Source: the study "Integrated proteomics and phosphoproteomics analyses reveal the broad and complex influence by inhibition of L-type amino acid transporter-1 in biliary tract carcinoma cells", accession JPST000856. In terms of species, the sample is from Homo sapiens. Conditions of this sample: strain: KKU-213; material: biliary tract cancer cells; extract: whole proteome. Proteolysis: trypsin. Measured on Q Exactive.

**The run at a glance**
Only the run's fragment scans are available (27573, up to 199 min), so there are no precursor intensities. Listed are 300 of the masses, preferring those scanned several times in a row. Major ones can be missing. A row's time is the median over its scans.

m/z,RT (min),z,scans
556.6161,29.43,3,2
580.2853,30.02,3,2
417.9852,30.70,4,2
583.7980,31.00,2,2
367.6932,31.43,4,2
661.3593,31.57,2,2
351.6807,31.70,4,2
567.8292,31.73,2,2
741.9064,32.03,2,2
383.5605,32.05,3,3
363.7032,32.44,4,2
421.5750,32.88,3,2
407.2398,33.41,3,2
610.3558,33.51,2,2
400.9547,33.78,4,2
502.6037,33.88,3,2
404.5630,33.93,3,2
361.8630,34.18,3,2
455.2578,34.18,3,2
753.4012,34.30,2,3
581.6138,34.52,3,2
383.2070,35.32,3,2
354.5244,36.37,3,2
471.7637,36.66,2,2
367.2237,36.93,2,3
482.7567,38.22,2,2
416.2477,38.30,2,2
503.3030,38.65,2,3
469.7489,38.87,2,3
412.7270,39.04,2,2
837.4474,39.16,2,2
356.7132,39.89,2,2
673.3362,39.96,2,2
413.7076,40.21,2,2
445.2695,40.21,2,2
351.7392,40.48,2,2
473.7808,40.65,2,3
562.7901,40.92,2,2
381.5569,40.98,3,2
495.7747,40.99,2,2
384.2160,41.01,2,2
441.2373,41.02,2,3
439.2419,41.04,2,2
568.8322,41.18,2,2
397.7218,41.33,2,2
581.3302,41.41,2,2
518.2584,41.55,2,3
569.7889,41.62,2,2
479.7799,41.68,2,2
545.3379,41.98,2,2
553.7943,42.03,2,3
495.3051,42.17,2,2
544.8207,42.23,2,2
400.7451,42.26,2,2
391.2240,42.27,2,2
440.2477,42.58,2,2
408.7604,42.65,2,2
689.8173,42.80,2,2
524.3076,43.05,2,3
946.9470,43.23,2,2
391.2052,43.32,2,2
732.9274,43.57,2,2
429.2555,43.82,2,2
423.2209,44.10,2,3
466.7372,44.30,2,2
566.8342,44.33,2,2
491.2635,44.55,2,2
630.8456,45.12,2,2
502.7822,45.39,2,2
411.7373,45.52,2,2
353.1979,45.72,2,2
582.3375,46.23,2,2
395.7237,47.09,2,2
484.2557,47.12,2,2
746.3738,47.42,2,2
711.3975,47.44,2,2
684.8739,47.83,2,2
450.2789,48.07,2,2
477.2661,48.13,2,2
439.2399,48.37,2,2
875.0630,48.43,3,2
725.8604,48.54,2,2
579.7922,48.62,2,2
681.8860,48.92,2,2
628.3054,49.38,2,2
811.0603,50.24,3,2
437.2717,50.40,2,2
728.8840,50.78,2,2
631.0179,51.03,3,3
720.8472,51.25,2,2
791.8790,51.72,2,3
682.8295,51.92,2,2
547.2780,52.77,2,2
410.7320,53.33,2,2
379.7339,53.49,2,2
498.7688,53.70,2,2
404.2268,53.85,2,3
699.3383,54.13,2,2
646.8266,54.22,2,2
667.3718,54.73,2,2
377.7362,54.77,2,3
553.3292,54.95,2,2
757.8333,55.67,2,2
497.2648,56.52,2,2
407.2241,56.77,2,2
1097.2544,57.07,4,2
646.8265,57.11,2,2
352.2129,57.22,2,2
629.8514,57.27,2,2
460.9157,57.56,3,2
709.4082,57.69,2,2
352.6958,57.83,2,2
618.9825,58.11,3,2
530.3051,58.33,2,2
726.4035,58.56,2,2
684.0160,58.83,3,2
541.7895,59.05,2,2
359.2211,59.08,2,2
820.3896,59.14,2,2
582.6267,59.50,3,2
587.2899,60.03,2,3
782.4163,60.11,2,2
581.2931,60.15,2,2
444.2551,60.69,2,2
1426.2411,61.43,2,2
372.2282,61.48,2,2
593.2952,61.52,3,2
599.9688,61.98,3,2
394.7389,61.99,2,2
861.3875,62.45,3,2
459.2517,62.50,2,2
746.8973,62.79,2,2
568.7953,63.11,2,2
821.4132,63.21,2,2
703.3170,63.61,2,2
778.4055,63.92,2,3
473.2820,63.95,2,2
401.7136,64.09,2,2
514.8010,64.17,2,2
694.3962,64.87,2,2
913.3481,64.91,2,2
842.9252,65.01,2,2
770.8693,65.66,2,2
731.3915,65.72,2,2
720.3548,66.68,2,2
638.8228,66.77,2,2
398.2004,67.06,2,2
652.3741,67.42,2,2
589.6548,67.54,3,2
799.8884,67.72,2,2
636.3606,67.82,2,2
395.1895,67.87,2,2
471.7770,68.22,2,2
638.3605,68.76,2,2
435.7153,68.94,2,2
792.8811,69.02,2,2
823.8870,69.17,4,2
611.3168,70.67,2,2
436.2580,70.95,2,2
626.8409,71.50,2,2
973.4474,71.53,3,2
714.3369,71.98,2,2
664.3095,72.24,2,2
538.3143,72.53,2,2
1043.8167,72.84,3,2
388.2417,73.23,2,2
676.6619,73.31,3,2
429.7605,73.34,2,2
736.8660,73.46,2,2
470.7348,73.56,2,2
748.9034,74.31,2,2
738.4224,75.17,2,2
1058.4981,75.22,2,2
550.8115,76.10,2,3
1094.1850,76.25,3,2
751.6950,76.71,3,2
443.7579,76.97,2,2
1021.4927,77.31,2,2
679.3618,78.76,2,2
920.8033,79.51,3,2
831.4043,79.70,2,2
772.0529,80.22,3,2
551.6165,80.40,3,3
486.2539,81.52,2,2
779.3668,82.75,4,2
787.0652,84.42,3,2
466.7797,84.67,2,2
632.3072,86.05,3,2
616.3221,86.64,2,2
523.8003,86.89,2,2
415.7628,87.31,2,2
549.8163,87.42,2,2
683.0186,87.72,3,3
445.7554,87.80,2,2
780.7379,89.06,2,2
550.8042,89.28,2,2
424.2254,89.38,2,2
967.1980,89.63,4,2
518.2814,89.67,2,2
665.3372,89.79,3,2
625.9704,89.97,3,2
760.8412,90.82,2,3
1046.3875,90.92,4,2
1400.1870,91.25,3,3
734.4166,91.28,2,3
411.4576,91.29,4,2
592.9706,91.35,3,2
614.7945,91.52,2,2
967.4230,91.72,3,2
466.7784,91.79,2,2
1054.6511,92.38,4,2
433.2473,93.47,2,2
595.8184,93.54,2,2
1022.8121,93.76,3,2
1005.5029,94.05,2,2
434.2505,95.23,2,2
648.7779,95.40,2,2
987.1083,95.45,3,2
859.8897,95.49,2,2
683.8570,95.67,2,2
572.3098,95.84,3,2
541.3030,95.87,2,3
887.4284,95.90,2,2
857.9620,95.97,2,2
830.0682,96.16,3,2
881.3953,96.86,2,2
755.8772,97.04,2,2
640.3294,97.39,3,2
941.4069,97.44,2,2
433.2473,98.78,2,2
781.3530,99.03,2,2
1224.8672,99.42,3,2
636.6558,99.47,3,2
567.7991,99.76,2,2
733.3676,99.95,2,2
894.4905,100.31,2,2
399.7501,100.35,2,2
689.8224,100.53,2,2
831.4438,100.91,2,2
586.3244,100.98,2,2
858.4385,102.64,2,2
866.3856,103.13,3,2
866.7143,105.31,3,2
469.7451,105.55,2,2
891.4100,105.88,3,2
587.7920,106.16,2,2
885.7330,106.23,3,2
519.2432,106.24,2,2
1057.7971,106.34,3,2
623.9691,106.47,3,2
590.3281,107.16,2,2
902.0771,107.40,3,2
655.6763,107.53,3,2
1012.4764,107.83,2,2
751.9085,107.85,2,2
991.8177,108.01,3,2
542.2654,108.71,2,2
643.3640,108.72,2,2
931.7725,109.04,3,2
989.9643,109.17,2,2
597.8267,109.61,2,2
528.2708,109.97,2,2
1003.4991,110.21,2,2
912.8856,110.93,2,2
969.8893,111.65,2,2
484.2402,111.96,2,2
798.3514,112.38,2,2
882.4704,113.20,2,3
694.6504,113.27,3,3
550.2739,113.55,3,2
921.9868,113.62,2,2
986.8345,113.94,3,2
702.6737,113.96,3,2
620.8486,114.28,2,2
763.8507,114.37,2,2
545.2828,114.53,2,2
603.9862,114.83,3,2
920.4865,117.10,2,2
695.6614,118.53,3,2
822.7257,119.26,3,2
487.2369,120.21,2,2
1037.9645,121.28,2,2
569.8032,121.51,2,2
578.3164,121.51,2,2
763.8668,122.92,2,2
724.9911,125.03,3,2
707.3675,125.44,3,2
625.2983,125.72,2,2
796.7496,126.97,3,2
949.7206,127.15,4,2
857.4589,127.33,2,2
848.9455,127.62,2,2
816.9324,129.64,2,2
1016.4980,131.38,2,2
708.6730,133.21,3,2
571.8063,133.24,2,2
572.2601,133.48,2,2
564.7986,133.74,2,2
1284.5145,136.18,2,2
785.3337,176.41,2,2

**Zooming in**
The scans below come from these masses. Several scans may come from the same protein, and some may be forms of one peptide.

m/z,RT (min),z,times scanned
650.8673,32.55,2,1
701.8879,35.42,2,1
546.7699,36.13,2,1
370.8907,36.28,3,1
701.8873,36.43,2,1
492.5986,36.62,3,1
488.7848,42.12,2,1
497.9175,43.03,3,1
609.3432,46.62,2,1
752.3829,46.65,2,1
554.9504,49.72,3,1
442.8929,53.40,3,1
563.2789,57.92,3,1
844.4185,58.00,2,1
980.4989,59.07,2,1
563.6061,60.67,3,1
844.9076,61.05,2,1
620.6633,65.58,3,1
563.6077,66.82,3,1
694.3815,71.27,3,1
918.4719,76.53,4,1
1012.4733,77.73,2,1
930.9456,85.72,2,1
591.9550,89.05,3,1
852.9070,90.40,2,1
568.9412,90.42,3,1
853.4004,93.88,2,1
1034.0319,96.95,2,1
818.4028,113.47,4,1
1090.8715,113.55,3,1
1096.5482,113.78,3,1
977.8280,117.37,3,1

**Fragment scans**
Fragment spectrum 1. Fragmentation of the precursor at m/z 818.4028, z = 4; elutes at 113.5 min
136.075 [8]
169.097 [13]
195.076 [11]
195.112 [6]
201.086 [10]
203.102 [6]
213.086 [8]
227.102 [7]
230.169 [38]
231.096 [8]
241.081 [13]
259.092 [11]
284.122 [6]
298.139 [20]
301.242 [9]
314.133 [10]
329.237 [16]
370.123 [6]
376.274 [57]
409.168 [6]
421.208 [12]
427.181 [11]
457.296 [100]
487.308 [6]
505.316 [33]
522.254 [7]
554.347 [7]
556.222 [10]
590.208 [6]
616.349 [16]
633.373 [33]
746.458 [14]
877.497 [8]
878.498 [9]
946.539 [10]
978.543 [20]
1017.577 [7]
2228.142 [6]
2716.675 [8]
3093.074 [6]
Proposed peptide: (+229.16)-VQPPPETPAEEEMETETEAEALQEK(+229.16) (prob. 90%)
Protein: Proline-, glutamic acid- and leucine-rich protein 1 (PELP1, Q8IZL8)
Annotation:
y1	376.274
y2	505.316
y3	633.373
y4	746.458
y6	946.539
y7	1017.577
b1	329.237
b2	457.296
b3	554.347
b6	877.497
b7	978.543
y2-H2O	487.308
y3-NH3	616.349
a1	301.242
internal-PA	169.097
internal-PP	195.112
internal-AE	201.086
internal-ET-CO	203.102
internal-ET-H2O	213.086
internal-PE	227.102
internal-ET	231.096
internal-EE-H2O	241.081
internal-EE	259.092
internal-PAE	298.139
internal-PPPE	421.208
internal-PAEE	427.181
internal-PPPET	522.254
internal-PAEEE	556.222
cleaved tag	230.169
b6 13C	878.498

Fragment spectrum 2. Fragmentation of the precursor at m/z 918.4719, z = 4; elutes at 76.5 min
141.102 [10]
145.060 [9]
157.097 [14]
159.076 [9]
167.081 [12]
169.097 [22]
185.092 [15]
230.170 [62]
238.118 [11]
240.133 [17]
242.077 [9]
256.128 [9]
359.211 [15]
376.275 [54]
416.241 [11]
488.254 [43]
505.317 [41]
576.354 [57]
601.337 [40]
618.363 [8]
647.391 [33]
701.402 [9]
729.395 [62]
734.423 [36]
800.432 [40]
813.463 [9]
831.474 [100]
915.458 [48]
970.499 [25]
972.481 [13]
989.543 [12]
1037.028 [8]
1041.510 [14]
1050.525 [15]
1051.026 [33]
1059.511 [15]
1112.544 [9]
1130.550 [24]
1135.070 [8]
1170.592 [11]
Proposed peptide: (+229.16)-EELQAN(+0.98)GSAPAADK(+229.16)EEPAAAGSGAASPSAAEK(+229.16) (prob. 99%)
Protein: Myristoylated alanine-rich C-kinase substrate (MARCKS, P29966)
Annotation:
y1	376.275
y2	505.317
y3	576.354
y4	647.391
y5	734.423
y6	831.474
y6++	416.241
y8	989.543
b1	359.211
b2	488.254
b3	601.337
b4	729.395
b5	800.432
b6	915.458
b7	972.481
b8	1059.511
b9	1130.550
b16++	1050.525
y6-H2O	813.463
b8-H2O	1041.510
b9-H2O	1112.544
a4	701.402
internal-AP-CO	141.102
internal-GS	145.060
internal-SP-CO	157.097
internal-SA	159.076
internal-SP-H2O	167.081
internal-AP	169.097
internal-SP	185.092
internal-SAP-H2O	238.118
internal-APA	240.133
internal-SAP	256.128
cleaved tag	230.170
b16++ 13C	1051.026

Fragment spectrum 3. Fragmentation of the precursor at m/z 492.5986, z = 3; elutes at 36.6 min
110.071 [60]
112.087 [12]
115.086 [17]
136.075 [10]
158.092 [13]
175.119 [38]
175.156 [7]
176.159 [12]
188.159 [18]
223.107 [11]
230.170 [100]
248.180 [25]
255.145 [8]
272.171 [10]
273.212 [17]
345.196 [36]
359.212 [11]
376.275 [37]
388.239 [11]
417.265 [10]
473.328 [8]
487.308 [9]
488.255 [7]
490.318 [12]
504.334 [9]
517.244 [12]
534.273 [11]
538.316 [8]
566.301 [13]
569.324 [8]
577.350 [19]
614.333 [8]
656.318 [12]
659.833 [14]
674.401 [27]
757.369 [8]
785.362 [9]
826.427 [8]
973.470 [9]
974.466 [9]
Proposed peptide: (+229.16)-N(+0.98)GDREPSNK(+229.16) (prob. 99%)
Protein: DCN1-like protein 3 (DCUN1D3, Q8IWE4)
Annotation:
y1	376.275
y2	490.318
y3	577.350
y4	674.401
y8++	566.301
b1	345.196
b3	517.244
b4-NH3	656.318
b5-NH3	785.362
R-NH3 immonium	112.087
cleaved tag	230.170

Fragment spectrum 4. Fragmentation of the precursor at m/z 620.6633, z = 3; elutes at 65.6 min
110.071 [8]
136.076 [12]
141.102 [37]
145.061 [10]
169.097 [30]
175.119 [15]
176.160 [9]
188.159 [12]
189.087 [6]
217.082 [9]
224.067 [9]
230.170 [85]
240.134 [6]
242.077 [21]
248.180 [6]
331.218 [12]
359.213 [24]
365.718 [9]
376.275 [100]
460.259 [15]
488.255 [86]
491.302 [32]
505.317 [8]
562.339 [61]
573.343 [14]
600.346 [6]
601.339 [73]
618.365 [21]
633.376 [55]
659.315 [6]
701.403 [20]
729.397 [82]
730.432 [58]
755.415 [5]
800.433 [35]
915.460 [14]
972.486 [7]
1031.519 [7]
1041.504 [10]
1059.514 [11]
Relative to scan 2, the neutral mass is about 1810.89 Da lighter. Recurring here: scan 2's b2, b3, b4, b5, b6, b7, b8 and y1.
Proposed peptide: (+229.16)-EELQAN(+0.98)GSAPAADK(+229.16) (prob. 99%)
Protein: Myristoylated alanine-rich C-kinase substrate (MARCKS, P29966)
Annotation:
y1	376.275
y2	491.302
y3	562.339
y4	633.376
y5	730.432
y5++	365.718
b1	359.213
b2	488.255
b3	601.339
b4	729.397
b5	800.433
b6	915.460
b7	972.486
b8	1059.514
b8-H2O	1041.504
a1	331.218
a2	460.259
a3	573.343
a4	701.403
a8	1031.519
internal-AP-CO	141.102
internal-GS	145.061
internal-AP	169.097
internal-APA	240.134
cleaved tag	230.170

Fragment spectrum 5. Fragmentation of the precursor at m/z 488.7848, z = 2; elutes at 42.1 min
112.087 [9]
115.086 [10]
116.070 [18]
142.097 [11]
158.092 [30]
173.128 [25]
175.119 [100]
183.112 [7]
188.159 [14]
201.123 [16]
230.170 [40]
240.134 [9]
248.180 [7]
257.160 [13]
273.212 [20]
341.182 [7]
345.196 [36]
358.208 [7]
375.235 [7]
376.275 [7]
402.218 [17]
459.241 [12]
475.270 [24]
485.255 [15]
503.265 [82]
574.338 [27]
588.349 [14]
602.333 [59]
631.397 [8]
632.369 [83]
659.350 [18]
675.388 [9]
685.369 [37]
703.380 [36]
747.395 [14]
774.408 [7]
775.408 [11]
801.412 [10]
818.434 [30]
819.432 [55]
Proposed peptide: (+229.16)-DGTVTVR (prob. 99%)
Protein: Filamin-A (FLNA, P21333) (or a close relative)
Annotation:
y1	175.119
y3	375.235
y6	632.369
b1	345.196
b2	402.218
b3	503.265
b4	602.333
b5	703.380
y1-NH3	158.092
y2-NH3	257.160
y3-NH3	358.208
b3-H2O	485.255
b5-H2O	685.369
a3	475.270
a4	574.338
a5	675.388
internal-TV-CO	173.128
internal-TV-H2O	183.112
internal-TV	201.123
R-NH3 immonium	112.087
cleaved tag	230.170

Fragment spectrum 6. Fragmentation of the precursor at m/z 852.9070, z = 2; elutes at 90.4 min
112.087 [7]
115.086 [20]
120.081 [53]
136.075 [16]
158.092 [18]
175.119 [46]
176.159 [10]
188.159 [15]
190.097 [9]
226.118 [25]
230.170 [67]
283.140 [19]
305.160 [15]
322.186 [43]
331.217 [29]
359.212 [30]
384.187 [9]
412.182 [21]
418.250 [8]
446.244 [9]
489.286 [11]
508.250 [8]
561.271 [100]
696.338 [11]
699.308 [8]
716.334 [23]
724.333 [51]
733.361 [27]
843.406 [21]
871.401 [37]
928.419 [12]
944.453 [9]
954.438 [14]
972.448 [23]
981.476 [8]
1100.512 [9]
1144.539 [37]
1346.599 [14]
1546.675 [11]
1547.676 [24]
Proposed peptide: (+229.16)-ESDYFTPQGEFR (prob. 99%)
Protein: Dolichyl-diphosphooligosaccharide--protein glycosyltransferase subunit STT3B (STT3B, Q8TCJ2)
Annotation:
y1	175.119
y2	322.186
y4	508.250
y6	733.361
y8	981.476
y9	1144.539
y11	1346.599
b1	359.212
b2	446.244
b3	561.271
b4	724.333
b5	871.401
b6	972.448
y1-NH3	158.092
y2-NH3	305.160
y6-NH3	716.334
b6-H2O	954.438
a1	331.217
a2	418.250
a4	696.338
a5	843.406
a6	944.453
internal-PQ	226.118
internal-PQG	283.140
internal-TPQG	384.187
internal-PQGE	412.182
R-NH3 immonium	112.087
F immonium	120.081
Y immonium	136.075
cleaved tag	230.170

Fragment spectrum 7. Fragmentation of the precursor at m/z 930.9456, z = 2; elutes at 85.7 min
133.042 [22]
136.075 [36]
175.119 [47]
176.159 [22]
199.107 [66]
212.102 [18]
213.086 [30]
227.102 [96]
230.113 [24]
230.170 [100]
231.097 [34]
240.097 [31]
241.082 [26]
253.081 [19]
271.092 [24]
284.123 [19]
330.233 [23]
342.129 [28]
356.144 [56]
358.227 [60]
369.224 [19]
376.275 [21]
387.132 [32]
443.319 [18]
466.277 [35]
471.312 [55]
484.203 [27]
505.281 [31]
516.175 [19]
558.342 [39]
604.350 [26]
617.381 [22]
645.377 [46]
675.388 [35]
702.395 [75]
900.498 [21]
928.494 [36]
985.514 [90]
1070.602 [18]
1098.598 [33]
Proposed peptide: (+229.16)-GALSSGPEGLC(+57.02)PEEQT (prob. 99%)
Protein: DCN1-like protein 3 (DCUN1D3, Q8IWE4)
Annotation:
b2	358.227
b3	471.312
b4	558.342
b5	645.377
b6	702.395
b8	928.494
b9	985.514
b10	1098.598
y2-H2O	230.113
y2-NH3	231.097
a2	330.233
a3	443.319
a5	617.381
a8	900.498
a10	1070.602
internal-GPE	284.123
internal-PEE	356.144
internal-C(+57.02)PE	387.132
internal-PEEQ	484.203
internal-C(+57.02)PEE	516.175
C(cam) immonium	133.042
cleaved tag	230.170

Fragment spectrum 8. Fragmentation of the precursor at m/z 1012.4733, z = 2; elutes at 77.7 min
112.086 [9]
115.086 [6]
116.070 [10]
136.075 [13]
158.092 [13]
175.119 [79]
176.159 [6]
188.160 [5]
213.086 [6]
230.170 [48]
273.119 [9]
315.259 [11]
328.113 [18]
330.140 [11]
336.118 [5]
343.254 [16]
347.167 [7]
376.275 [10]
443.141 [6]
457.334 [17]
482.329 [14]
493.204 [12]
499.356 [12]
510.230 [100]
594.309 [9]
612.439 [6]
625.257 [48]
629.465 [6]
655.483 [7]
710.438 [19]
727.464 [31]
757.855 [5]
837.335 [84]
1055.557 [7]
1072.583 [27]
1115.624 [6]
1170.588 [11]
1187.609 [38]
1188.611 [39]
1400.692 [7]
Proposed peptide: (+229.16)-IRLDETDDPDDYGDR (prob. 99%)
Protein: Calpain-1 catalytic subunit (CAPN1, P07384)
Annotation:
y1	175.119
y3	347.167
y4	510.230
y5	625.257
y7	837.335
b1	343.254
b2	499.356
b3	612.439
b4	727.464
b7	1072.583
b8	1187.609
b8++	594.309
b11++	757.855
y1-NH3	158.092
y2-NH3	273.119
y3-NH3	330.140
y4-NH3	493.204
b2-NH3	482.329
b4-NH3	710.438
b7-NH3	1055.557
b8-NH3	1170.588
a1	315.259
internal-DP	213.086
internal-DDP	328.113
internal-DYG	336.118
internal-DDPD	443.141
R-NH3 immonium	112.086
Y immonium	136.075
cleaved tag	230.170
b8 13C	1188.611

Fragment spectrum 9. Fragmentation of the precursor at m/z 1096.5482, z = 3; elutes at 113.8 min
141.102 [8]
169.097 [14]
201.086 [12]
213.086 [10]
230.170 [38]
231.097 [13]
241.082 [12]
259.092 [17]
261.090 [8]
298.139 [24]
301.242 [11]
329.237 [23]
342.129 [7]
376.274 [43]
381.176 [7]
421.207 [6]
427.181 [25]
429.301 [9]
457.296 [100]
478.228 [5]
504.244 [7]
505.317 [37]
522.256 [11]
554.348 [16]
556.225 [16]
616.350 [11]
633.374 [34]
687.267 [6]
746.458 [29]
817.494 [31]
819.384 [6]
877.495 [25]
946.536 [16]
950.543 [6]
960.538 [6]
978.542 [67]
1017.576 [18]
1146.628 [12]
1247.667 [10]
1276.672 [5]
Proposed peptide: (+229.16)-VQPPPETPAEEEM(+15.99)ETETEAEALQEK(+229.16) with an M+1 precursor (prob. 90%)
Protein: Proline-, glutamic acid- and leucine-rich protein 1 (PELP1, Q8IZL8)
Annotation:
y1	376.274
y2	505.317
y3	633.374
y4	746.458
y5	817.494
y6	946.536
y7	1017.576
y9	1247.667
b1	329.237
b2	457.296
b3	554.348
b6	877.495
b7	978.542
b9	1146.628
y3-NH3	616.350
b7-H2O	960.538
a1	301.242
a2	429.301
a7	950.543
internal-PA-CO	141.102
internal-PA	169.097
internal-AE	201.086
internal-ET-H2O	213.086
internal-ET	231.097
internal-EE-H2O	241.082
internal-EE	259.092
internal-PAE	298.139
internal-PPPE	421.207
internal-PAEE	427.181
internal-PPPET	522.256
internal-PAEEE	556.225
cleaved tag	230.170

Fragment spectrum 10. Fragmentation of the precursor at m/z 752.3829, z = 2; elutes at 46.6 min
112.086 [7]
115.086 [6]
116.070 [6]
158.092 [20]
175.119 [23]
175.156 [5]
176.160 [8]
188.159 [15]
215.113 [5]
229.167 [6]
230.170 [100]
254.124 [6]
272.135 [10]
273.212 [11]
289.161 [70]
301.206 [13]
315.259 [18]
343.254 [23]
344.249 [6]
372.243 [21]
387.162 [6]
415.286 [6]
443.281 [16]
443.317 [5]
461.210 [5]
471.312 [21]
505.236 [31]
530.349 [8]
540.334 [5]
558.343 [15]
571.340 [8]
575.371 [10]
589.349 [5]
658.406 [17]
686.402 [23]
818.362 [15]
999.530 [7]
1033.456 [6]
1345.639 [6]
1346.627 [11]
Proposed peptide: (+229.16)-LQSQPTDTDGGR (prob. 99%)
Protein: WD repeat-containing protein 44 (WDR44, Q5JSH3)
Annotation:
y1	175.119
y3	289.161
y5	505.236
y8	818.362
y10	1033.456
b1	343.254
b2	471.312
b3	558.343
b4	686.402
b7	999.530
y1-NH3	158.092
y2-NH3	215.113
y3-NH3	272.135
y4-NH3	387.162
b3-H2O	540.334
a1	315.259
a2	443.317
a3	530.349
a4	658.406
R-NH3 immonium	112.086
cleaved tag	230.170

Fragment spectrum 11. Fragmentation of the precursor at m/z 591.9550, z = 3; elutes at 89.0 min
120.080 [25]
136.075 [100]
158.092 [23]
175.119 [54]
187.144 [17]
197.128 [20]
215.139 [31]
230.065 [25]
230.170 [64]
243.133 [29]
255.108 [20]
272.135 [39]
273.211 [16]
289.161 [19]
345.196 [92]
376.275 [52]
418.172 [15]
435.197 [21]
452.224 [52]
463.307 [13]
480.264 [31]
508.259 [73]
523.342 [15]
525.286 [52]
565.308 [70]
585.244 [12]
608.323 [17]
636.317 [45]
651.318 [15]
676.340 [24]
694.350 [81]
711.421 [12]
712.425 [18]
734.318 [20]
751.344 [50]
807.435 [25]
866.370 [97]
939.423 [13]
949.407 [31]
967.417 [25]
Proposed peptide: (+229.16)-DYQDDTLELYNR (prob. 99%)
Protein: YLP motif-containing protein 1 (YLPM1, P49750)
Annotation:
y1	175.119
y2	289.161
y3	452.224
y4	565.308
y5	694.350
y6	807.435
b1	345.196
b2	508.259
b3	636.317
b4	751.344
b5	866.370
b6	967.417
y1-NH3	158.092
y2-NH3	272.135
y3-NH3	435.197
y5-H2O	676.340
b4-NH3	734.318
b6-H2O	949.407
a2	480.264
a3	608.323
a6	939.423
internal-TL-CO	187.144
internal-TL-H2O	197.128
internal-TL	215.139
internal-LE	243.133
Y immonium	136.075
cleaved tag	230.170

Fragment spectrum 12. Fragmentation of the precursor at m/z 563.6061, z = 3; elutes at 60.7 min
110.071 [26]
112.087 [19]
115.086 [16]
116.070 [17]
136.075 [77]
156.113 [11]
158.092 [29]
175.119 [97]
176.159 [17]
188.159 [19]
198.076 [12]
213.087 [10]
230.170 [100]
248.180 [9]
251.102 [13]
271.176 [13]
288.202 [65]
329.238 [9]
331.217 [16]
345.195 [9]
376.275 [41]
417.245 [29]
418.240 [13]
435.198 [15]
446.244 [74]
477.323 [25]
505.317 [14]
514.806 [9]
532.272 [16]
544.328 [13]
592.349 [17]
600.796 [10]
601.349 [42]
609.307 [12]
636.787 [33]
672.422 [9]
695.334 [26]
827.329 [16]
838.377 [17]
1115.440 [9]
Proposed peptide: (+229.16)-TN(+0.98)YNDRYDEIR (prob. 99%)
Protein: Large ribosomal subunit protein eL8 (RPL7A, P62424)
Annotation:
y1	175.119
y2	288.202
y3	417.245
y4	532.272
y5	695.334
b1	331.217
b2	446.244
b3	609.307
b5	838.377
b8++	636.787
y1-NH3	158.092
y2-NH3	271.176
internal-DRY	435.198
R-NH3 immonium	112.087
Y immonium	136.075
cleaved tag	230.170

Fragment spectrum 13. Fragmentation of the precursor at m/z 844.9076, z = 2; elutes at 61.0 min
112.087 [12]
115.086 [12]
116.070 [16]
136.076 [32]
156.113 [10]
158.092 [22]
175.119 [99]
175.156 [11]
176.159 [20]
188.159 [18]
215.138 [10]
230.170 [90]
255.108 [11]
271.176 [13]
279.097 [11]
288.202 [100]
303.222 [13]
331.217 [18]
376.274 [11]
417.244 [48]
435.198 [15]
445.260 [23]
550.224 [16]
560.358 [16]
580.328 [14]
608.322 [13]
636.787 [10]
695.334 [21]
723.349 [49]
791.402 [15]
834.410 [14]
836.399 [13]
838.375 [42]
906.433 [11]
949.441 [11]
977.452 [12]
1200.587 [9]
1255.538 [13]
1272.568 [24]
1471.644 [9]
Same neutral mass as scan 12, in a different charge state and at about the same time. A modification may sit on another residue here, which would move the fragments between the two sites. Shared peaks include that scan's b1, b5, b8++, y1, y2, y3 and y5.
Proposed peptide: (+229.16)-TNYN(+0.98)DRYDEIR (prob. 99%)
Protein: Large ribosomal subunit protein eL8 (RPL7A, P62424)
Annotation:
y1	175.119
y2	288.202
y3	417.244
y5	695.334
b1	331.217
b2	445.260
b3	608.322
b4	723.349
b5	838.375
b8	1272.568
b8++	636.787
y1-NH3	158.092
y2-NH3	271.176
y6-NH3	834.410
y7-NH3	949.441
b6-NH3	977.452
b8-NH3	1255.538
a1	303.222
a3	580.328
prec-NH3++	836.399
internal-YN(+0.98)	279.097
internal-DRY	435.198
internal-YN(+0.98)DR	550.224
R-NH3 immonium	112.087
Y immonium	136.076
cleaved tag	230.170

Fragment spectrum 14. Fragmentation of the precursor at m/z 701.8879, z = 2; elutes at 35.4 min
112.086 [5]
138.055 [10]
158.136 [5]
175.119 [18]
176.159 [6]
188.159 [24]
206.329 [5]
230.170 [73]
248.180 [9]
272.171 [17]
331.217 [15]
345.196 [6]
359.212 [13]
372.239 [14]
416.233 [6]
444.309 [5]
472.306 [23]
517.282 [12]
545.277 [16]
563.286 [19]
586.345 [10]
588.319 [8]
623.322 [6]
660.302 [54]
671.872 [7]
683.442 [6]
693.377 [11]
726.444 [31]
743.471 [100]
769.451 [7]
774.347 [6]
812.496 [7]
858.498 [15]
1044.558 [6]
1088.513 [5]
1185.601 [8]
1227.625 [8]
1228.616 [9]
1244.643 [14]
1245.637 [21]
Proposed peptide: (+229.16)-EGEN(+0.98)NK(+229.16)PR (prob. 99%)
Protein: Chromobox protein homolog 5 (CBX5, P45973)
Annotation:
y1	175.119
y2	272.171
y4	743.471
y4++	372.239
y5	858.498
y7	1044.558
b1	359.212
b2	416.233
b3	545.277
b4	660.302
b5	774.347
y4-NH3	726.444
a1	331.217
a3	517.282
prec-NH3++	693.377
internal-NK(+229.16)-CO	444.309
internal-NK(+229.16)	472.306
R-NH3 immonium	112.086
cleaved tag	230.170

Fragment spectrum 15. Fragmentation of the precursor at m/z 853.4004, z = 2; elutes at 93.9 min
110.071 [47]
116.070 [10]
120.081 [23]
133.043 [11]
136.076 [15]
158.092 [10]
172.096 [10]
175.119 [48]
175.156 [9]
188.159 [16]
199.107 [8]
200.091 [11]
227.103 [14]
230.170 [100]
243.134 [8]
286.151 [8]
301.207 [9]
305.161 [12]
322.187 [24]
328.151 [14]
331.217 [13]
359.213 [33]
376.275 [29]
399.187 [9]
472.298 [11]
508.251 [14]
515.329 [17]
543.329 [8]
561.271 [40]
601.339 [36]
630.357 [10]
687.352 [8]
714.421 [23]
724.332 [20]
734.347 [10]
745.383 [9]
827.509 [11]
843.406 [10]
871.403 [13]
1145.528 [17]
Against scan 6, this peptide measures about 0.99 Da heavier. The peaks in common include scan 6's b1, b3, b4, b5, y1, y2 and y4. Moved by the same mass: that scan's y6 to 734.347, y9 to 1145.528.
Proposed peptide: (+229.16)-ESDYFTPQ(+0.98)GEFR (prob. 98%)
Protein: Dolichyl-diphosphooligosaccharide--protein glycosyltransferase subunit STT3B (STT3B, Q8TCJ2)
Annotation:
y1	175.119
y2	322.187
y4	508.251
y6	734.347
y9	1145.528
b1	359.213
b3	561.271
b4	724.332
b5	871.403
y1-NH3	158.092
y2-NH3	305.161
a1	331.217
a5	843.406
internal-TPQ(+0.98)	328.151
F immonium	120.081
Y immonium	136.076
cleaved tag	230.170

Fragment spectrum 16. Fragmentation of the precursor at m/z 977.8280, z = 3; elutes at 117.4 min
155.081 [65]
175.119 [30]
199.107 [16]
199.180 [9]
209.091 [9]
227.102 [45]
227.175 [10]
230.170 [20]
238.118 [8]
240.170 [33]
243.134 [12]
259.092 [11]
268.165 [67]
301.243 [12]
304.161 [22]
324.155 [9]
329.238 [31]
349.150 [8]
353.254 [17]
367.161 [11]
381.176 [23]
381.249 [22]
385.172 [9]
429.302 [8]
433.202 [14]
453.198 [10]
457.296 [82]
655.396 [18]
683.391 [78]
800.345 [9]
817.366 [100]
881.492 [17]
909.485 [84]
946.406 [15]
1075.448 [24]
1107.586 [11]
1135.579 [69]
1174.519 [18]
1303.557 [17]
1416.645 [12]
Proposed peptide: (+229.16)-VQPEPEPEPGLLLEVEEPGTEEER (prob. 99%)
Protein: Proline-, glutamic acid- and leucine-rich protein 1 (PELP1, Q8IZL8)
Annotation:
y1	175.119
y2	304.161
y3	433.202
y7	817.366
y8	946.406
y9	1075.448
y10	1174.519
y11	1303.557
y12	1416.645
b1	329.238
b2	457.296
b4	683.391
b6	909.485
b8	1135.579
y7-NH3	800.345
a1	301.243
a2	429.302
a4	655.396
a6	881.492
a8	1107.586
internal-PG	155.081
internal-PE-CO	199.107
internal-LL-CO	199.180
internal-PE-H2O	209.091
internal-PE	227.102
internal-LL	227.175
internal-LE	243.134
internal-EE	259.092
internal-PGL	268.165
internal-PEP	324.155
internal-PEPG	381.176
internal-PGLL	381.249
internal-EPGT	385.172
internal-PEPE	453.198
cleaved tag	230.170

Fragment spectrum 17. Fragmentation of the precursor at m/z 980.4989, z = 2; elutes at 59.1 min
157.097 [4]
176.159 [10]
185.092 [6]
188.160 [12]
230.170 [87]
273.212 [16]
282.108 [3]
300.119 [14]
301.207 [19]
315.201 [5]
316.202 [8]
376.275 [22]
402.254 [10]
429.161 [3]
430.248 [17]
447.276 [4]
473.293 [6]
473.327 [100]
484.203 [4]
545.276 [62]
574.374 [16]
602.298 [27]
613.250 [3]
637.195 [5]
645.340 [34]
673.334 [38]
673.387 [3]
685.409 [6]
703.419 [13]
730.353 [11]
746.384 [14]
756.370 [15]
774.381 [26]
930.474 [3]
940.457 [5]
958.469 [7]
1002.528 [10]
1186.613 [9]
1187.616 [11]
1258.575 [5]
Proposed peptide: (+229.16)-AEDGATPSPSN(+0.98)ETPK(+229.16) (prob. 98%)
Protein: Myristoylated alanine-rich C-kinase substrate (MARCKS, P29966)
Annotation:
y1	376.275
y2	473.327
y3	574.374
y4	703.419
y7	1002.528
y9	1186.613
b1	301.207
b2	430.248
b3	545.276
b4	602.298
b5	673.334
b6	774.381
b8	958.469
y4-H2O	685.409
b6-H2O	756.370
b8-H2O	940.457
a1	273.212
a2	402.254
a5	645.340
a6	746.384
a8	930.474
internal-PS-CO	157.097
internal-PS	185.092
internal-PSN(+0.98)-H2O	282.108
internal-PSN(+0.98)	300.119
internal-PSN(+0.98)E	429.161
internal-PSPSN(+0.98)	484.203
cleaved tag	230.170
y9 13C	1187.616

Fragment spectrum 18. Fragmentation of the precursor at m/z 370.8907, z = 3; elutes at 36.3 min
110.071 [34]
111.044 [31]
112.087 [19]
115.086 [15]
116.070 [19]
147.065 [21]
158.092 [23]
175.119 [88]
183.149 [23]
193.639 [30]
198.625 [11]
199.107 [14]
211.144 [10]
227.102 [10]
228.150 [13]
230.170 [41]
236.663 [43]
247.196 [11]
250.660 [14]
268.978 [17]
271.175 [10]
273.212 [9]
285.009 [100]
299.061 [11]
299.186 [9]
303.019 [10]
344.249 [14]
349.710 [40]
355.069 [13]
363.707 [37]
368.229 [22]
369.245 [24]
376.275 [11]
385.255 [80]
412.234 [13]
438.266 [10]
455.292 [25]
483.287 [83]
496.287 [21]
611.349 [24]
Proposed peptide: (+229.16)-RNPEPLR (prob. 99%)
Protein: NADH dehydrogenase [ubiquinone] 1 subunit C2 (NDUFC2, O95298) (or a close relative)
Annotation:
y1	175.119
y3	385.255
y5	611.349
b1++	193.639
b2++	250.660
b3++	299.186
b4++	363.707
b5++	412.234
y1-NH3	158.092
y2-NH3	271.175
y3-NH3	368.229
y4-H2O	496.287
b2-NH3	483.287
internal-PL-CO	183.149
internal-PE-CO	199.107
internal-PL	211.144
internal-PE	227.102
R-NH3 immonium	112.087
cleaved tag	230.170

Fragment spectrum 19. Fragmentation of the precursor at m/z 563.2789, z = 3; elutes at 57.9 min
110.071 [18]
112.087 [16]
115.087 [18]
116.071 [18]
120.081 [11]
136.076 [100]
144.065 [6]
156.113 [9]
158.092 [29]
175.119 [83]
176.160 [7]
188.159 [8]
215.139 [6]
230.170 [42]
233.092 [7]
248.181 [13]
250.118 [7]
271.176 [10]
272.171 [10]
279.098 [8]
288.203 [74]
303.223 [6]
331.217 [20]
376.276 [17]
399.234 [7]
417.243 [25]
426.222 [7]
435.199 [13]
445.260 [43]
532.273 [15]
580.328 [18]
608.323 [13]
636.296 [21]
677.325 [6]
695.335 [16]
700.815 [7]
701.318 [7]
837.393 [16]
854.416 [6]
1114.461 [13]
Compared with scan 12, the neutral mass is about 0.98 Da lighter. The peaks in common include scan 12's b1, y1, y2, y3, y4 and y5. Moved by the same mass, divided by the ion's charge: scan 12's b2 to 445.260, b3 to 608.323, b5 to 837.393, b8++ to 636.296.
Proposed peptide: (+229.16)-TNYNDRYDEIR (prob. 99%)
Protein: Large ribosomal subunit protein eL8 (RPL7A, P62424)
Annotation:
y1	175.119
y2	288.203
y3	417.243
y4	532.273
y5	695.335
y6++	426.222
b1	331.217
b2	445.260
b3	608.323
b5	837.393
b8++	636.296
b9++	700.815
y1-NH3	158.092
y2-NH3	271.176
y3-H2O	399.234
y5-H2O	677.325
a1	303.223
a3	580.328
internal-YD	279.098
internal-DRY	435.199
R-NH3 immonium	112.087
Y immonium	136.076
cleaved tag	230.170
b9++ 13C	701.318

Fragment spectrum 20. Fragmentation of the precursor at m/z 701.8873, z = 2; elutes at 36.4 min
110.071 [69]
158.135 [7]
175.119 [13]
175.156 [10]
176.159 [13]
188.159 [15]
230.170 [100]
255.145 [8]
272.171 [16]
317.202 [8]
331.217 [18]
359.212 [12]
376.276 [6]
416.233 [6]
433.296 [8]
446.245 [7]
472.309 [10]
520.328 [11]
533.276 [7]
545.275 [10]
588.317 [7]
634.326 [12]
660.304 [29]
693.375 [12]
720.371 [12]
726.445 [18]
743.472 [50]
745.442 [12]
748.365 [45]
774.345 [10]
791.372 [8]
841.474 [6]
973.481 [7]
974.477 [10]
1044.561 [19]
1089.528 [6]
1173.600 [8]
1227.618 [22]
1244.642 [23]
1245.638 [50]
The same precursor as scan 14. The peaks in common include that scan's b2, b3, b4, b5, y1, y2, y4 and y7.
Proposed peptide: (+229.16)-EGEN(+0.98)NK(+229.16)PR (prob. 99%)
Protein: Chromobox protein homolog 5 (CBX5, P45973)
Annotation:
y1	175.119
y2	272.171
y4	743.472
y7	1044.561
b1	359.212
b2	416.233
b3	545.275
b4	660.304
b5	774.345
y2-NH3	255.145
y4-NH3	726.445
y5-NH3	841.474
a1	331.217
prec-NH3++	693.375
cleaved tag	230.170

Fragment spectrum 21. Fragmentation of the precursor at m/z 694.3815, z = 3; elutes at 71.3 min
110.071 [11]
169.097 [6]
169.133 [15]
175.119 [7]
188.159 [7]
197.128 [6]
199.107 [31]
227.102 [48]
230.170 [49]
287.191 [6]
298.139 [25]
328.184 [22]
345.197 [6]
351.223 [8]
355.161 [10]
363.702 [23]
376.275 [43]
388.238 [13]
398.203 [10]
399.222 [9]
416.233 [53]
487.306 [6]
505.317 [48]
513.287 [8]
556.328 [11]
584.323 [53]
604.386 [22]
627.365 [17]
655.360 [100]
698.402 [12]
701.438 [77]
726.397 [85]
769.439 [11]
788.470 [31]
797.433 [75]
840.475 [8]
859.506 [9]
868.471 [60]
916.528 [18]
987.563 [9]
Proposed peptide: (+229.16)-GEPAAAAAPEAGASPVEK(+229.16) (prob. 99%)
Protein: Myristoylated alanine-rich C-kinase substrate (MARCKS, P29966)
Annotation:
y1	376.275
y2	505.317
y3	604.386
y4	701.438
y4++	351.223
y5	788.470
y6	859.506
y7	916.528
y8	987.563
b1	287.191
b2	416.233
b3	513.287
b4	584.323
b5	655.360
b6	726.397
b7	797.433
b8	868.471
y2-H2O	487.306
a2	388.238
a4	556.328
a5	627.365
a6	698.402
a7	769.439
a8	840.475
internal-PA	169.097
internal-PV-CO	169.133
internal-PV	197.128
internal-EP-CO	199.107
internal-EP	227.102
internal-EPA	298.139
internal-PEAG	355.161
cleaved tag	230.170

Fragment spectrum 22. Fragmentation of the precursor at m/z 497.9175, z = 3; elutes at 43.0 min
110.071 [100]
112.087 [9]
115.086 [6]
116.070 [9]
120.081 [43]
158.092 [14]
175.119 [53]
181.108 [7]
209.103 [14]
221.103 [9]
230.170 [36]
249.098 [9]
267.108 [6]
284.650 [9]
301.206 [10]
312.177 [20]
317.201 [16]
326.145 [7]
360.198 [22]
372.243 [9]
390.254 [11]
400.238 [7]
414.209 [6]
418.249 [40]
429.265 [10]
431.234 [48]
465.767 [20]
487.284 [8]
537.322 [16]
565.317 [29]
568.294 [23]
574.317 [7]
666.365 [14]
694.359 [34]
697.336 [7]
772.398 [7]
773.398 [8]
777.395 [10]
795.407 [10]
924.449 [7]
Proposed peptide: (+229.16)-STFETEHAGQR (prob. 99%)
Protein: YLP motif-containing protein 1 (YLPM1, P49750)
Annotation:
y1	175.119
y3	360.198
y4	431.234
y5	568.294
y5++	284.650
y6	697.336
b1	317.201
b2	418.249
b3	565.317
b4	694.359
b5	795.407
b6	924.449
y1-NH3	158.092
y4-NH3	414.209
b2-H2O	400.238
b5-H2O	777.395
a2	390.254
a3	537.322
a4	666.365
internal-HA-CO	181.108
internal-HA	209.103
internal-EH-H2O	249.098
internal-EH	267.108
H immonium	110.071
R-NH3 immonium	112.087
F immonium	120.081
cleaved tag	230.170

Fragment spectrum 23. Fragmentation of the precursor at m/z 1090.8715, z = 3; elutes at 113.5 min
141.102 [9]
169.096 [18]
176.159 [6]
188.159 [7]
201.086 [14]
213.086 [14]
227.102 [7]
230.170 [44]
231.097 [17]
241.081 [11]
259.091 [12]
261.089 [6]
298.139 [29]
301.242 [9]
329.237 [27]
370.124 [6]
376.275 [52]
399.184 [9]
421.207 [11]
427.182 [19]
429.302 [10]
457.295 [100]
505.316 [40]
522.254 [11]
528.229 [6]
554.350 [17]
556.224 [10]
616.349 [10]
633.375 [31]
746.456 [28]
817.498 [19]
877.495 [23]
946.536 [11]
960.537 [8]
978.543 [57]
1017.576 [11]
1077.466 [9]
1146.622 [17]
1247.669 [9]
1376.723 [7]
The same neutral mass as scan 1, in a different charge state and at about the same time. Recurring here: that scan's b6, b7, y1, y2, y3, y4, y6 and y7.
Proposed peptide: (+229.16)-VQPPPETPAEEEMETETEAEALQEK(+229.16) (prob. 99%)
Protein: Proline-, glutamic acid- and leucine-rich protein 1 (PELP1, Q8IZL8)
Annotation:
y1	376.275
y2	505.316
y3	633.375
y4	746.456
y5	817.498
y6	946.536
y7	1017.576
y9	1247.669
b1	329.237
b2	457.295
b3	554.350
b6	877.495
b7	978.543
b9	1146.622
y3-NH3	616.349
b7-H2O	960.537
a1	301.242
a2	429.302
internal-PA-CO	141.102
internal-PA	169.096
internal-AE	201.086
internal-ET-H2O	213.086
internal-PE	227.102
internal-ET	231.097
internal-EE-H2O	241.081
internal-EE	259.091
internal-EM	261.089
internal-PAE	298.139
internal-ETPA	399.184
internal-PPPE	421.207
internal-PAEE	427.182
internal-PPPET	522.254
internal-PAEEE	556.224
cleaved tag	230.170

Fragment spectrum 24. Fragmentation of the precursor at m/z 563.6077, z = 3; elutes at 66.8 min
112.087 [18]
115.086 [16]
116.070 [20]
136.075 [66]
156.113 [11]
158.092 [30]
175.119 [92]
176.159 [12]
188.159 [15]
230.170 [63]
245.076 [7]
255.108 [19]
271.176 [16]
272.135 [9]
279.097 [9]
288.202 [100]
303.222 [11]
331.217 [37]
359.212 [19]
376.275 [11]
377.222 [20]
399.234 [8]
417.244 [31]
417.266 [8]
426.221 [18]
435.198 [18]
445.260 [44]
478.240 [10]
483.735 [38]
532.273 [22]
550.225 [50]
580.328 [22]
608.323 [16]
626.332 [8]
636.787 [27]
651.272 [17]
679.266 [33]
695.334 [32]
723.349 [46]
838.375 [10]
The same neutral mass as scan 13, in a different charge state, but 6 min later. Shared peaks include scan 13's b3, b4, b5, b8++, y1, y2, y3 and y5.
Proposed peptide: (+229.16)-TNYN(+0.98)DRYDEIR (prob. 99%)
Protein: Large ribosomal subunit protein eL8 (RPL7A, P62424)
Annotation:
y1	175.119
y2	288.202
y3	417.244
y4	532.273
y5	695.334
y6++	426.221
y7++	483.735
b1	331.217
b2	445.260
b3	608.323
b4	723.349
b5	838.375
b8++	636.787
y1-NH3	158.092
y2-NH3	271.176
y3-H2O	399.234
a1	303.222
a2	417.266
a3	580.328
internal-DE	245.076
internal-DR	272.135
internal-YN(+0.98)	279.097
internal-DRY	435.198
internal-YN(+0.98)DR	550.225
R-NH3 immonium	112.087
Y immonium	136.075
cleaved tag	230.170

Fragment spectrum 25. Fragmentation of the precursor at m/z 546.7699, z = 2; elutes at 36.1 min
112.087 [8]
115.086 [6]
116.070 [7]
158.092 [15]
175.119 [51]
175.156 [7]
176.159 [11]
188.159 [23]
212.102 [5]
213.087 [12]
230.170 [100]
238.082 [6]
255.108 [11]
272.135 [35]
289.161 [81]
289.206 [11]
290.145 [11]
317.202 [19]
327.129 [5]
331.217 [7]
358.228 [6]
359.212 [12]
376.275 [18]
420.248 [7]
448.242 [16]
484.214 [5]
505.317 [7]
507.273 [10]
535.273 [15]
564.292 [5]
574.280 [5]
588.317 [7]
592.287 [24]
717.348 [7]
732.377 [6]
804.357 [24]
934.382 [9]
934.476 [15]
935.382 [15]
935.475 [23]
Proposed peptide: (+229.16)-SMSGPDNR (prob. 99%)
Protein: RNA-binding protein EWS (EWSR1, Q01844)
Annotation:
y1	175.119
y2	289.161
b1	317.202
b2	448.242
b3	535.273
y1-NH3	158.092
y2-NH3	272.135
y4-NH3	484.214
b4-H2O	574.280
a1	289.206
a2	420.248
internal-PD	213.087
internal-PDN	327.129
R-NH3 immonium	112.087
cleaved tag	230.170

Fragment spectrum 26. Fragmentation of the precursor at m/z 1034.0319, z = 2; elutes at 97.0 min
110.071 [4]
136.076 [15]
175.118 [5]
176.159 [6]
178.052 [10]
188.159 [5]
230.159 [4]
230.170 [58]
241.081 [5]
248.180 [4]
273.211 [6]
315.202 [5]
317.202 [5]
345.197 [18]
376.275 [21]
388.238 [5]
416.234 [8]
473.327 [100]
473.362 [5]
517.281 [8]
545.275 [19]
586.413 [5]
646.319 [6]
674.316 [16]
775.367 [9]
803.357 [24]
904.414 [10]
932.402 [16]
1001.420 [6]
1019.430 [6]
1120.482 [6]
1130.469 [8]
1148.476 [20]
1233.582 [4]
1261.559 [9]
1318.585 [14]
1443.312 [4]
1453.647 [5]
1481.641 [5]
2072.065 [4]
Proposed peptide: (+229.16)-DAEEEESELGYIPK(+229.16) (prob. 99%)
Protein: YLP motif-containing protein 1 (YLPM1, P49750)
Annotation:
y1	376.275
y2	473.327
y3	586.413
b1	345.197
b2	416.234
b3	545.275
b4	674.316
b5	803.357
b6	932.402
b7	1019.430
b8	1148.476
b9	1261.559
b10	1318.585
b11	1481.641
b7-H2O	1001.420
b8-H2O	1130.469
a1	317.202
a2	388.238
a3	517.281
a4	646.319
a5	775.367
a8	1120.482
a11	1453.647
Y immonium	136.076
cleaved tag	230.170

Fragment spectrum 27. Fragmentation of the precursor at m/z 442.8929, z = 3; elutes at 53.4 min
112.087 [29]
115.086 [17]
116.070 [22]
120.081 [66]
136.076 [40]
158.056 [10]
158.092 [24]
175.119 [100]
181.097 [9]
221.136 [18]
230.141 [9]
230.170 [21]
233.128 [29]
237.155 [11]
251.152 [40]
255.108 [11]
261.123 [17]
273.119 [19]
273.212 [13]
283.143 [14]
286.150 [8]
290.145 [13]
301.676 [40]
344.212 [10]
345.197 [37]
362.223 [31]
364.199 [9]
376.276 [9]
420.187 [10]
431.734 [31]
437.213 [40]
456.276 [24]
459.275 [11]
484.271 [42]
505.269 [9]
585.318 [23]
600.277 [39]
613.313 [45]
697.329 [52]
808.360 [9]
Proposed peptide: (+229.16)-DREPYFDR (prob. 99%)
Protein: YLP motif-containing protein 1 (YLPM1, P49750)
Annotation:
y1	175.119
y2	290.145
y3	437.213
y4	600.277
y5	697.329
b1	345.197
b2++	251.152
b4++	364.199
y1-NH3	158.092
y2-NH3	273.119
y3-NH3	420.187
y6-H2O	808.360
b2-NH3	484.271
b3-NH3	613.313
internal-PY-CO	233.128
internal-PY	261.123
internal-RE	286.150
R-NH3 immonium	112.087
F immonium	120.081
Y immonium	136.076
cleaved tag	230.170

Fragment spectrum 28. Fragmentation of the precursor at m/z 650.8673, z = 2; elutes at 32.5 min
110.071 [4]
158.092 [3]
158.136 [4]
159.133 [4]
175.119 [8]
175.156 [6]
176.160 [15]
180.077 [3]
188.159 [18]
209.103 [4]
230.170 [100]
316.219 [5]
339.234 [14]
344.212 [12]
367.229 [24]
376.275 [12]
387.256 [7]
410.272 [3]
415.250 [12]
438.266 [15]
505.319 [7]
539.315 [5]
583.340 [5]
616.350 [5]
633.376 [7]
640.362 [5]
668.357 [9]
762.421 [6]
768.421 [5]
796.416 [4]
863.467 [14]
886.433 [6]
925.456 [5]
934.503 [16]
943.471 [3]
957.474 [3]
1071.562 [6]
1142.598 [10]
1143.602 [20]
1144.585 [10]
Proposed peptide: (+229.16)-HATEQEK(+229.16) (prob. 99%)
Protein: Dolichyl-diphosphooligosaccharide--protein glycosyltransferase subunit STT3B (STT3B, Q8TCJ2)
Annotation:
y1	376.275
y2	505.319
y3	633.376
y4	762.421
y5	863.467
y6	934.503
b1	367.229
b2	438.266
b3	539.315
b4	668.357
b5	796.416
b6	925.456
y3-NH3	616.350
a1	339.234
a2	410.272
H immonium	110.071
cleaved tag	230.170
Probably mixed in: (+229.16)-NAPAGQETQR [z=2] - y1 175.119, b2 415.250, b4 583.340, b5 640.362, b6 768.421, y8 886.433, y9 957.474

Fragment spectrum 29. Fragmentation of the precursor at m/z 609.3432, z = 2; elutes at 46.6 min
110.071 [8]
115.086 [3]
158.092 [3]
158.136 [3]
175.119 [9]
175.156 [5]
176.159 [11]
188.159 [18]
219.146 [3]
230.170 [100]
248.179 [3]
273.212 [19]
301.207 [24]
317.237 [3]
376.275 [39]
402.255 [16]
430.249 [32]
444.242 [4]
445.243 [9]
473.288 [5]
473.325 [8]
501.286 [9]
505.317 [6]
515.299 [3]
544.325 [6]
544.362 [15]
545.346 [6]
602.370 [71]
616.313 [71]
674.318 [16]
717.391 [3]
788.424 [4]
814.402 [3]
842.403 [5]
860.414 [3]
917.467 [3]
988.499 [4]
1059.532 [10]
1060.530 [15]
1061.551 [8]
Proposed peptide: (+229.16)-AEADPEK(+229.16) (prob. 99%)
Protein: Translation initiation factor IF-2, mitochondrial (MTIF2, P46199)
Annotation:
y1	376.275
y2	505.317
y3	602.370
y4	717.391
b1	301.207
b2	430.249
b3	501.286
b4	616.313
b6	842.403
a1	273.212
a2	402.255
a3	473.288
cleaved tag	230.170

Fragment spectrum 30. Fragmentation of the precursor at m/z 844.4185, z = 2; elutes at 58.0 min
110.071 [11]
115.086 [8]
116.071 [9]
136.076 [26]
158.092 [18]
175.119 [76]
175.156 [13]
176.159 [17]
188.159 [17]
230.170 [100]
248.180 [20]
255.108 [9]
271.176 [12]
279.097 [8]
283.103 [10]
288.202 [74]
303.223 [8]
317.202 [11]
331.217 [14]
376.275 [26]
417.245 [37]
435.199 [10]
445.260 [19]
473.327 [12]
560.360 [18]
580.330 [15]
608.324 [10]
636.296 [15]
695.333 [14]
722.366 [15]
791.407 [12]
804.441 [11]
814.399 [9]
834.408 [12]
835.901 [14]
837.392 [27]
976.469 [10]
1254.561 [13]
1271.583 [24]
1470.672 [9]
Same neutral mass as scan 19, at another charge and at about the same time. Shared peaks include that scan's b2, b3, b5, b8++, y1, y2, y3 and y5.
Proposed peptide: (+229.16)-TNYNDRYDEIR (prob. 99%)
Protein: Large ribosomal subunit protein eL8 (RPL7A, P62424)
Annotation:
y1	175.119
y2	288.202
y3	417.245
y5	695.333
b1	331.217
b2	445.260
b3	608.324
b4	722.366
b5	837.392
b8	1271.583
b8++	636.296
y1-NH3	158.092
y2-NH3	271.176
y6-NH3	834.408
b6-NH3	976.469
b8-NH3	1254.561
a1	303.223
a3	580.330
prec-NH3++	835.901
internal-YD	279.097
internal-DRY	435.199
Y immonium	136.076
cleaved tag	230.170

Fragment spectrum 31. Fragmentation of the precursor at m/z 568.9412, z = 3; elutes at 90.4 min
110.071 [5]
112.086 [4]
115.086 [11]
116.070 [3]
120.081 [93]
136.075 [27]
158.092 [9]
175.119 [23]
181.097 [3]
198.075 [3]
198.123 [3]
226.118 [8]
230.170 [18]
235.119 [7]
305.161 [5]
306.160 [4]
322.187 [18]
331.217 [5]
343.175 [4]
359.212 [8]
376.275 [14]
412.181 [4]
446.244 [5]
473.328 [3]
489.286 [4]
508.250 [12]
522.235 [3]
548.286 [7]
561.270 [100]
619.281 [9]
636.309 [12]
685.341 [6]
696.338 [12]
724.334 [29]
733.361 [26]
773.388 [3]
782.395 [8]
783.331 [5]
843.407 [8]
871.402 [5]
The same neutral mass as scan 6, in a different charge state and at about the same time. Recurring here: scan 6's b2, b3, b4, b5, y1, y2, y4 and y6.
Proposed peptide: (+229.16)-ESDYFTPQGEFR (prob. 99%)
Protein: Dolichyl-diphosphooligosaccharide--protein glycosyltransferase subunit STT3B (STT3B, Q8TCJ2)
Annotation:
y1	175.119
y2	322.187
y3++	226.118
y4	508.250
y5	636.309
y6	733.361
b1	359.212
b2	446.244
b3	561.270
b4	724.334
b5	871.402
y1-NH3	158.092
y2-NH3	305.161
y5-NH3	619.281
a1	331.217
a4	696.338
a5	843.407
internal-PQGE	412.181
R-NH3 immonium	112.086
F immonium	120.081
Y immonium	136.075
cleaved tag	230.170

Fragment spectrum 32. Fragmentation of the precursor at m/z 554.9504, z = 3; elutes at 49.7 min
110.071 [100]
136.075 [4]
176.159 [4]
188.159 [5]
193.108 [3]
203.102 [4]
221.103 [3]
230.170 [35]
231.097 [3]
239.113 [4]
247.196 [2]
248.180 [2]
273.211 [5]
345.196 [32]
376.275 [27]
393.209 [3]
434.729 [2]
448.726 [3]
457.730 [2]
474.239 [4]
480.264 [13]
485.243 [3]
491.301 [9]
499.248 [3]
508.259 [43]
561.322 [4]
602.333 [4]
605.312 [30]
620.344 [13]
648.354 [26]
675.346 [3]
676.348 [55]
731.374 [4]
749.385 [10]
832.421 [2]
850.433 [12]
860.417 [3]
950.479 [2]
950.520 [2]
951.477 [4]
Proposed peptide: (+229.16)-DYPAHTEEDK(+229.16) (prob. 99%)
Protein: Regulator of microtubule dynamics protein 1 (RMDN1, Q96DB5)
Annotation:
y1	376.275
y2	491.301
y3	620.344
y4	749.385
y5	850.433
b1	345.196
b2	508.259
b3	605.312
b4	676.348
b6++	457.730
y3-H2O	602.333
y4-H2O	731.374
y5-H2O	832.421
y6-H2O++	485.243
b6-H2O++	448.726
a2	480.264
a4	648.354
internal-TE-CO	203.102
internal-HT-H2O	221.103
internal-TE	231.097
internal-HT	239.113
H immonium	110.071
Y immonium	136.075
cleaved tag	230.170

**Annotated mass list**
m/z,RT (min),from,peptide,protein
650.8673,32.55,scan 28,(+229.16)-HATEQEK(+229.16),STT3B
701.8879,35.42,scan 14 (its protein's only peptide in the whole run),(+229.16)-EGEN(+0.98)NK(+229.16)PR,CBX5 (rests on one peptide)
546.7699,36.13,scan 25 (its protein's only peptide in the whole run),(+229.16)-SMSGPDNR,EWSR1 (rests on one peptide)
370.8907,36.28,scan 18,(+229.16)-RNPEPLR,NDUFC2 (or a close relative)
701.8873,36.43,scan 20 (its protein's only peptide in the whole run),(+229.16)-EGEN(+0.98)NK(+229.16)PR,CBX5 (rests on one peptide)
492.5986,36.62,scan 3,(+229.16)-N(+0.98)GDREPSNK(+229.16),DCUN1D3
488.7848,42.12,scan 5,(+229.16)-DGTVTVR,FLNA (or a close relative)
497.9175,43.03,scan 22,(+229.16)-STFETEHAGQR,YLPM1
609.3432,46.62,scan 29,(+229.16)-AEADPEK(+229.16),MTIF2
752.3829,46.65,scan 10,(+229.16)-LQSQPTDTDGGR,WDR44
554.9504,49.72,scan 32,(+229.16)-DYPAHTEEDK(+229.16),RMDN1
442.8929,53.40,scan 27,(+229.16)-DREPYFDR,YLPM1
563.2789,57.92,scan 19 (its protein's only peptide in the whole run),(+229.16)-TNYNDRYDEIR,RPL7A (rests on one peptide)
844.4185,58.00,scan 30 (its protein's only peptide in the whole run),(+229.16)-TNYNDRYDEIR,RPL7A (rests on one peptide)
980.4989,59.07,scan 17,(+229.16)-AEDGATPSPSN(+0.98)ETPK(+229.16),MARCKS
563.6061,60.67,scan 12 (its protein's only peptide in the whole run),(+229.16)-TN(+0.98)YNDRYDEIR,RPL7A (rests on one peptide)
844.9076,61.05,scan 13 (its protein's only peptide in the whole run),(+229.16)-TNYN(+0.98)DRYDEIR,RPL7A (rests on one peptide)
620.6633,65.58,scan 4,(+229.16)-EELQAN(+0.98)GSAPAADK(+229.16),MARCKS
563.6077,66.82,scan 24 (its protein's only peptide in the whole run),(+229.16)-TNYN(+0.98)DRYDEIR,RPL7A (rests on one peptide)
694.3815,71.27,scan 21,(+229.16)-GEPAAAAAPEAGASPVEK(+229.16),MARCKS
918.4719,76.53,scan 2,(+229.16)-EELQAN(+0.98)GSAPAADK(+229.16)EEPAAAGSGAASPSAAEK(+229.16),MARCKS
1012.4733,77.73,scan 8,(+229.16)-IRLDETDDPDDYGDR,CAPN1
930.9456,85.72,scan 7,(+229.16)-GALSSGPEGLC(+57.02)PEEQT,DCUN1D3
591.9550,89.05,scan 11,(+229.16)-DYQDDTLELYNR,YLPM1
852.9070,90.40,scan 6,(+229.16)-ESDYFTPQGEFR,STT3B
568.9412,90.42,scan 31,(+229.16)-ESDYFTPQGEFR,STT3B
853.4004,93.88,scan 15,(+229.16)-ESDYFTPQ(+0.98)GEFR,STT3B
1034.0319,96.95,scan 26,(+229.16)-DAEEEESELGYIPK(+229.16),YLPM1
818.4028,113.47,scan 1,(+229.16)-VQPPPETPAEEEMETETEAEALQEK(+229.16),PELP1
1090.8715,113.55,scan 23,(+229.16)-VQPPPETPAEEEMETETEAEALQEK(+229.16),PELP1
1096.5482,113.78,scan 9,(+229.16)-VQPPPETPAEEEM(+15.99)ETETEAEALQEK(+229.16) with an M+1 precursor,PELP1
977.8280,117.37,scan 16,(+229.16)-VQPEPEPEPGLLLEVEEPGTEEER,PELP1

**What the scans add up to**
- Scans 1, 9, 16 and 23: 2 peptides of Proline-, glutamic acid- and leucine-rich protein 1 (PELP1, Q8IZL8). These scans cover residues 995-1018 and 1076-1100 of its 1130 residues.
- Scans 2, 4, 17 and 21: 4 peptides of Myristoylated alanine-rich C-kinase substrate (MARCKS, P29966). These scans cover residues 56-105 and 138-152 of its 332 residues.
- Scans 3 and 7: 2 peptides of DCN1-like protein 3 (DCUN1D3, Q8IWE4). These scans cover residues 19-27 and 289-304 of its 304 residues.
- Scans 6, 15, 28 and 31: 2 peptides of Dolichyl-diphosphooligosaccharide--protein glycosyltransferase subunit STT3B (STT3B, Q8TCJ2). These scans cover residues 520-526 and 692-703 of its 826 residues.
- Scans 11, 22, 26 and 27: 4 peptides of YLP motif-containing protein 1 (YLPM1, P49750). These scans cover residues 1233-1244, 1673-1683, 1691-1698 and 2029-2042 of its 2146 residues.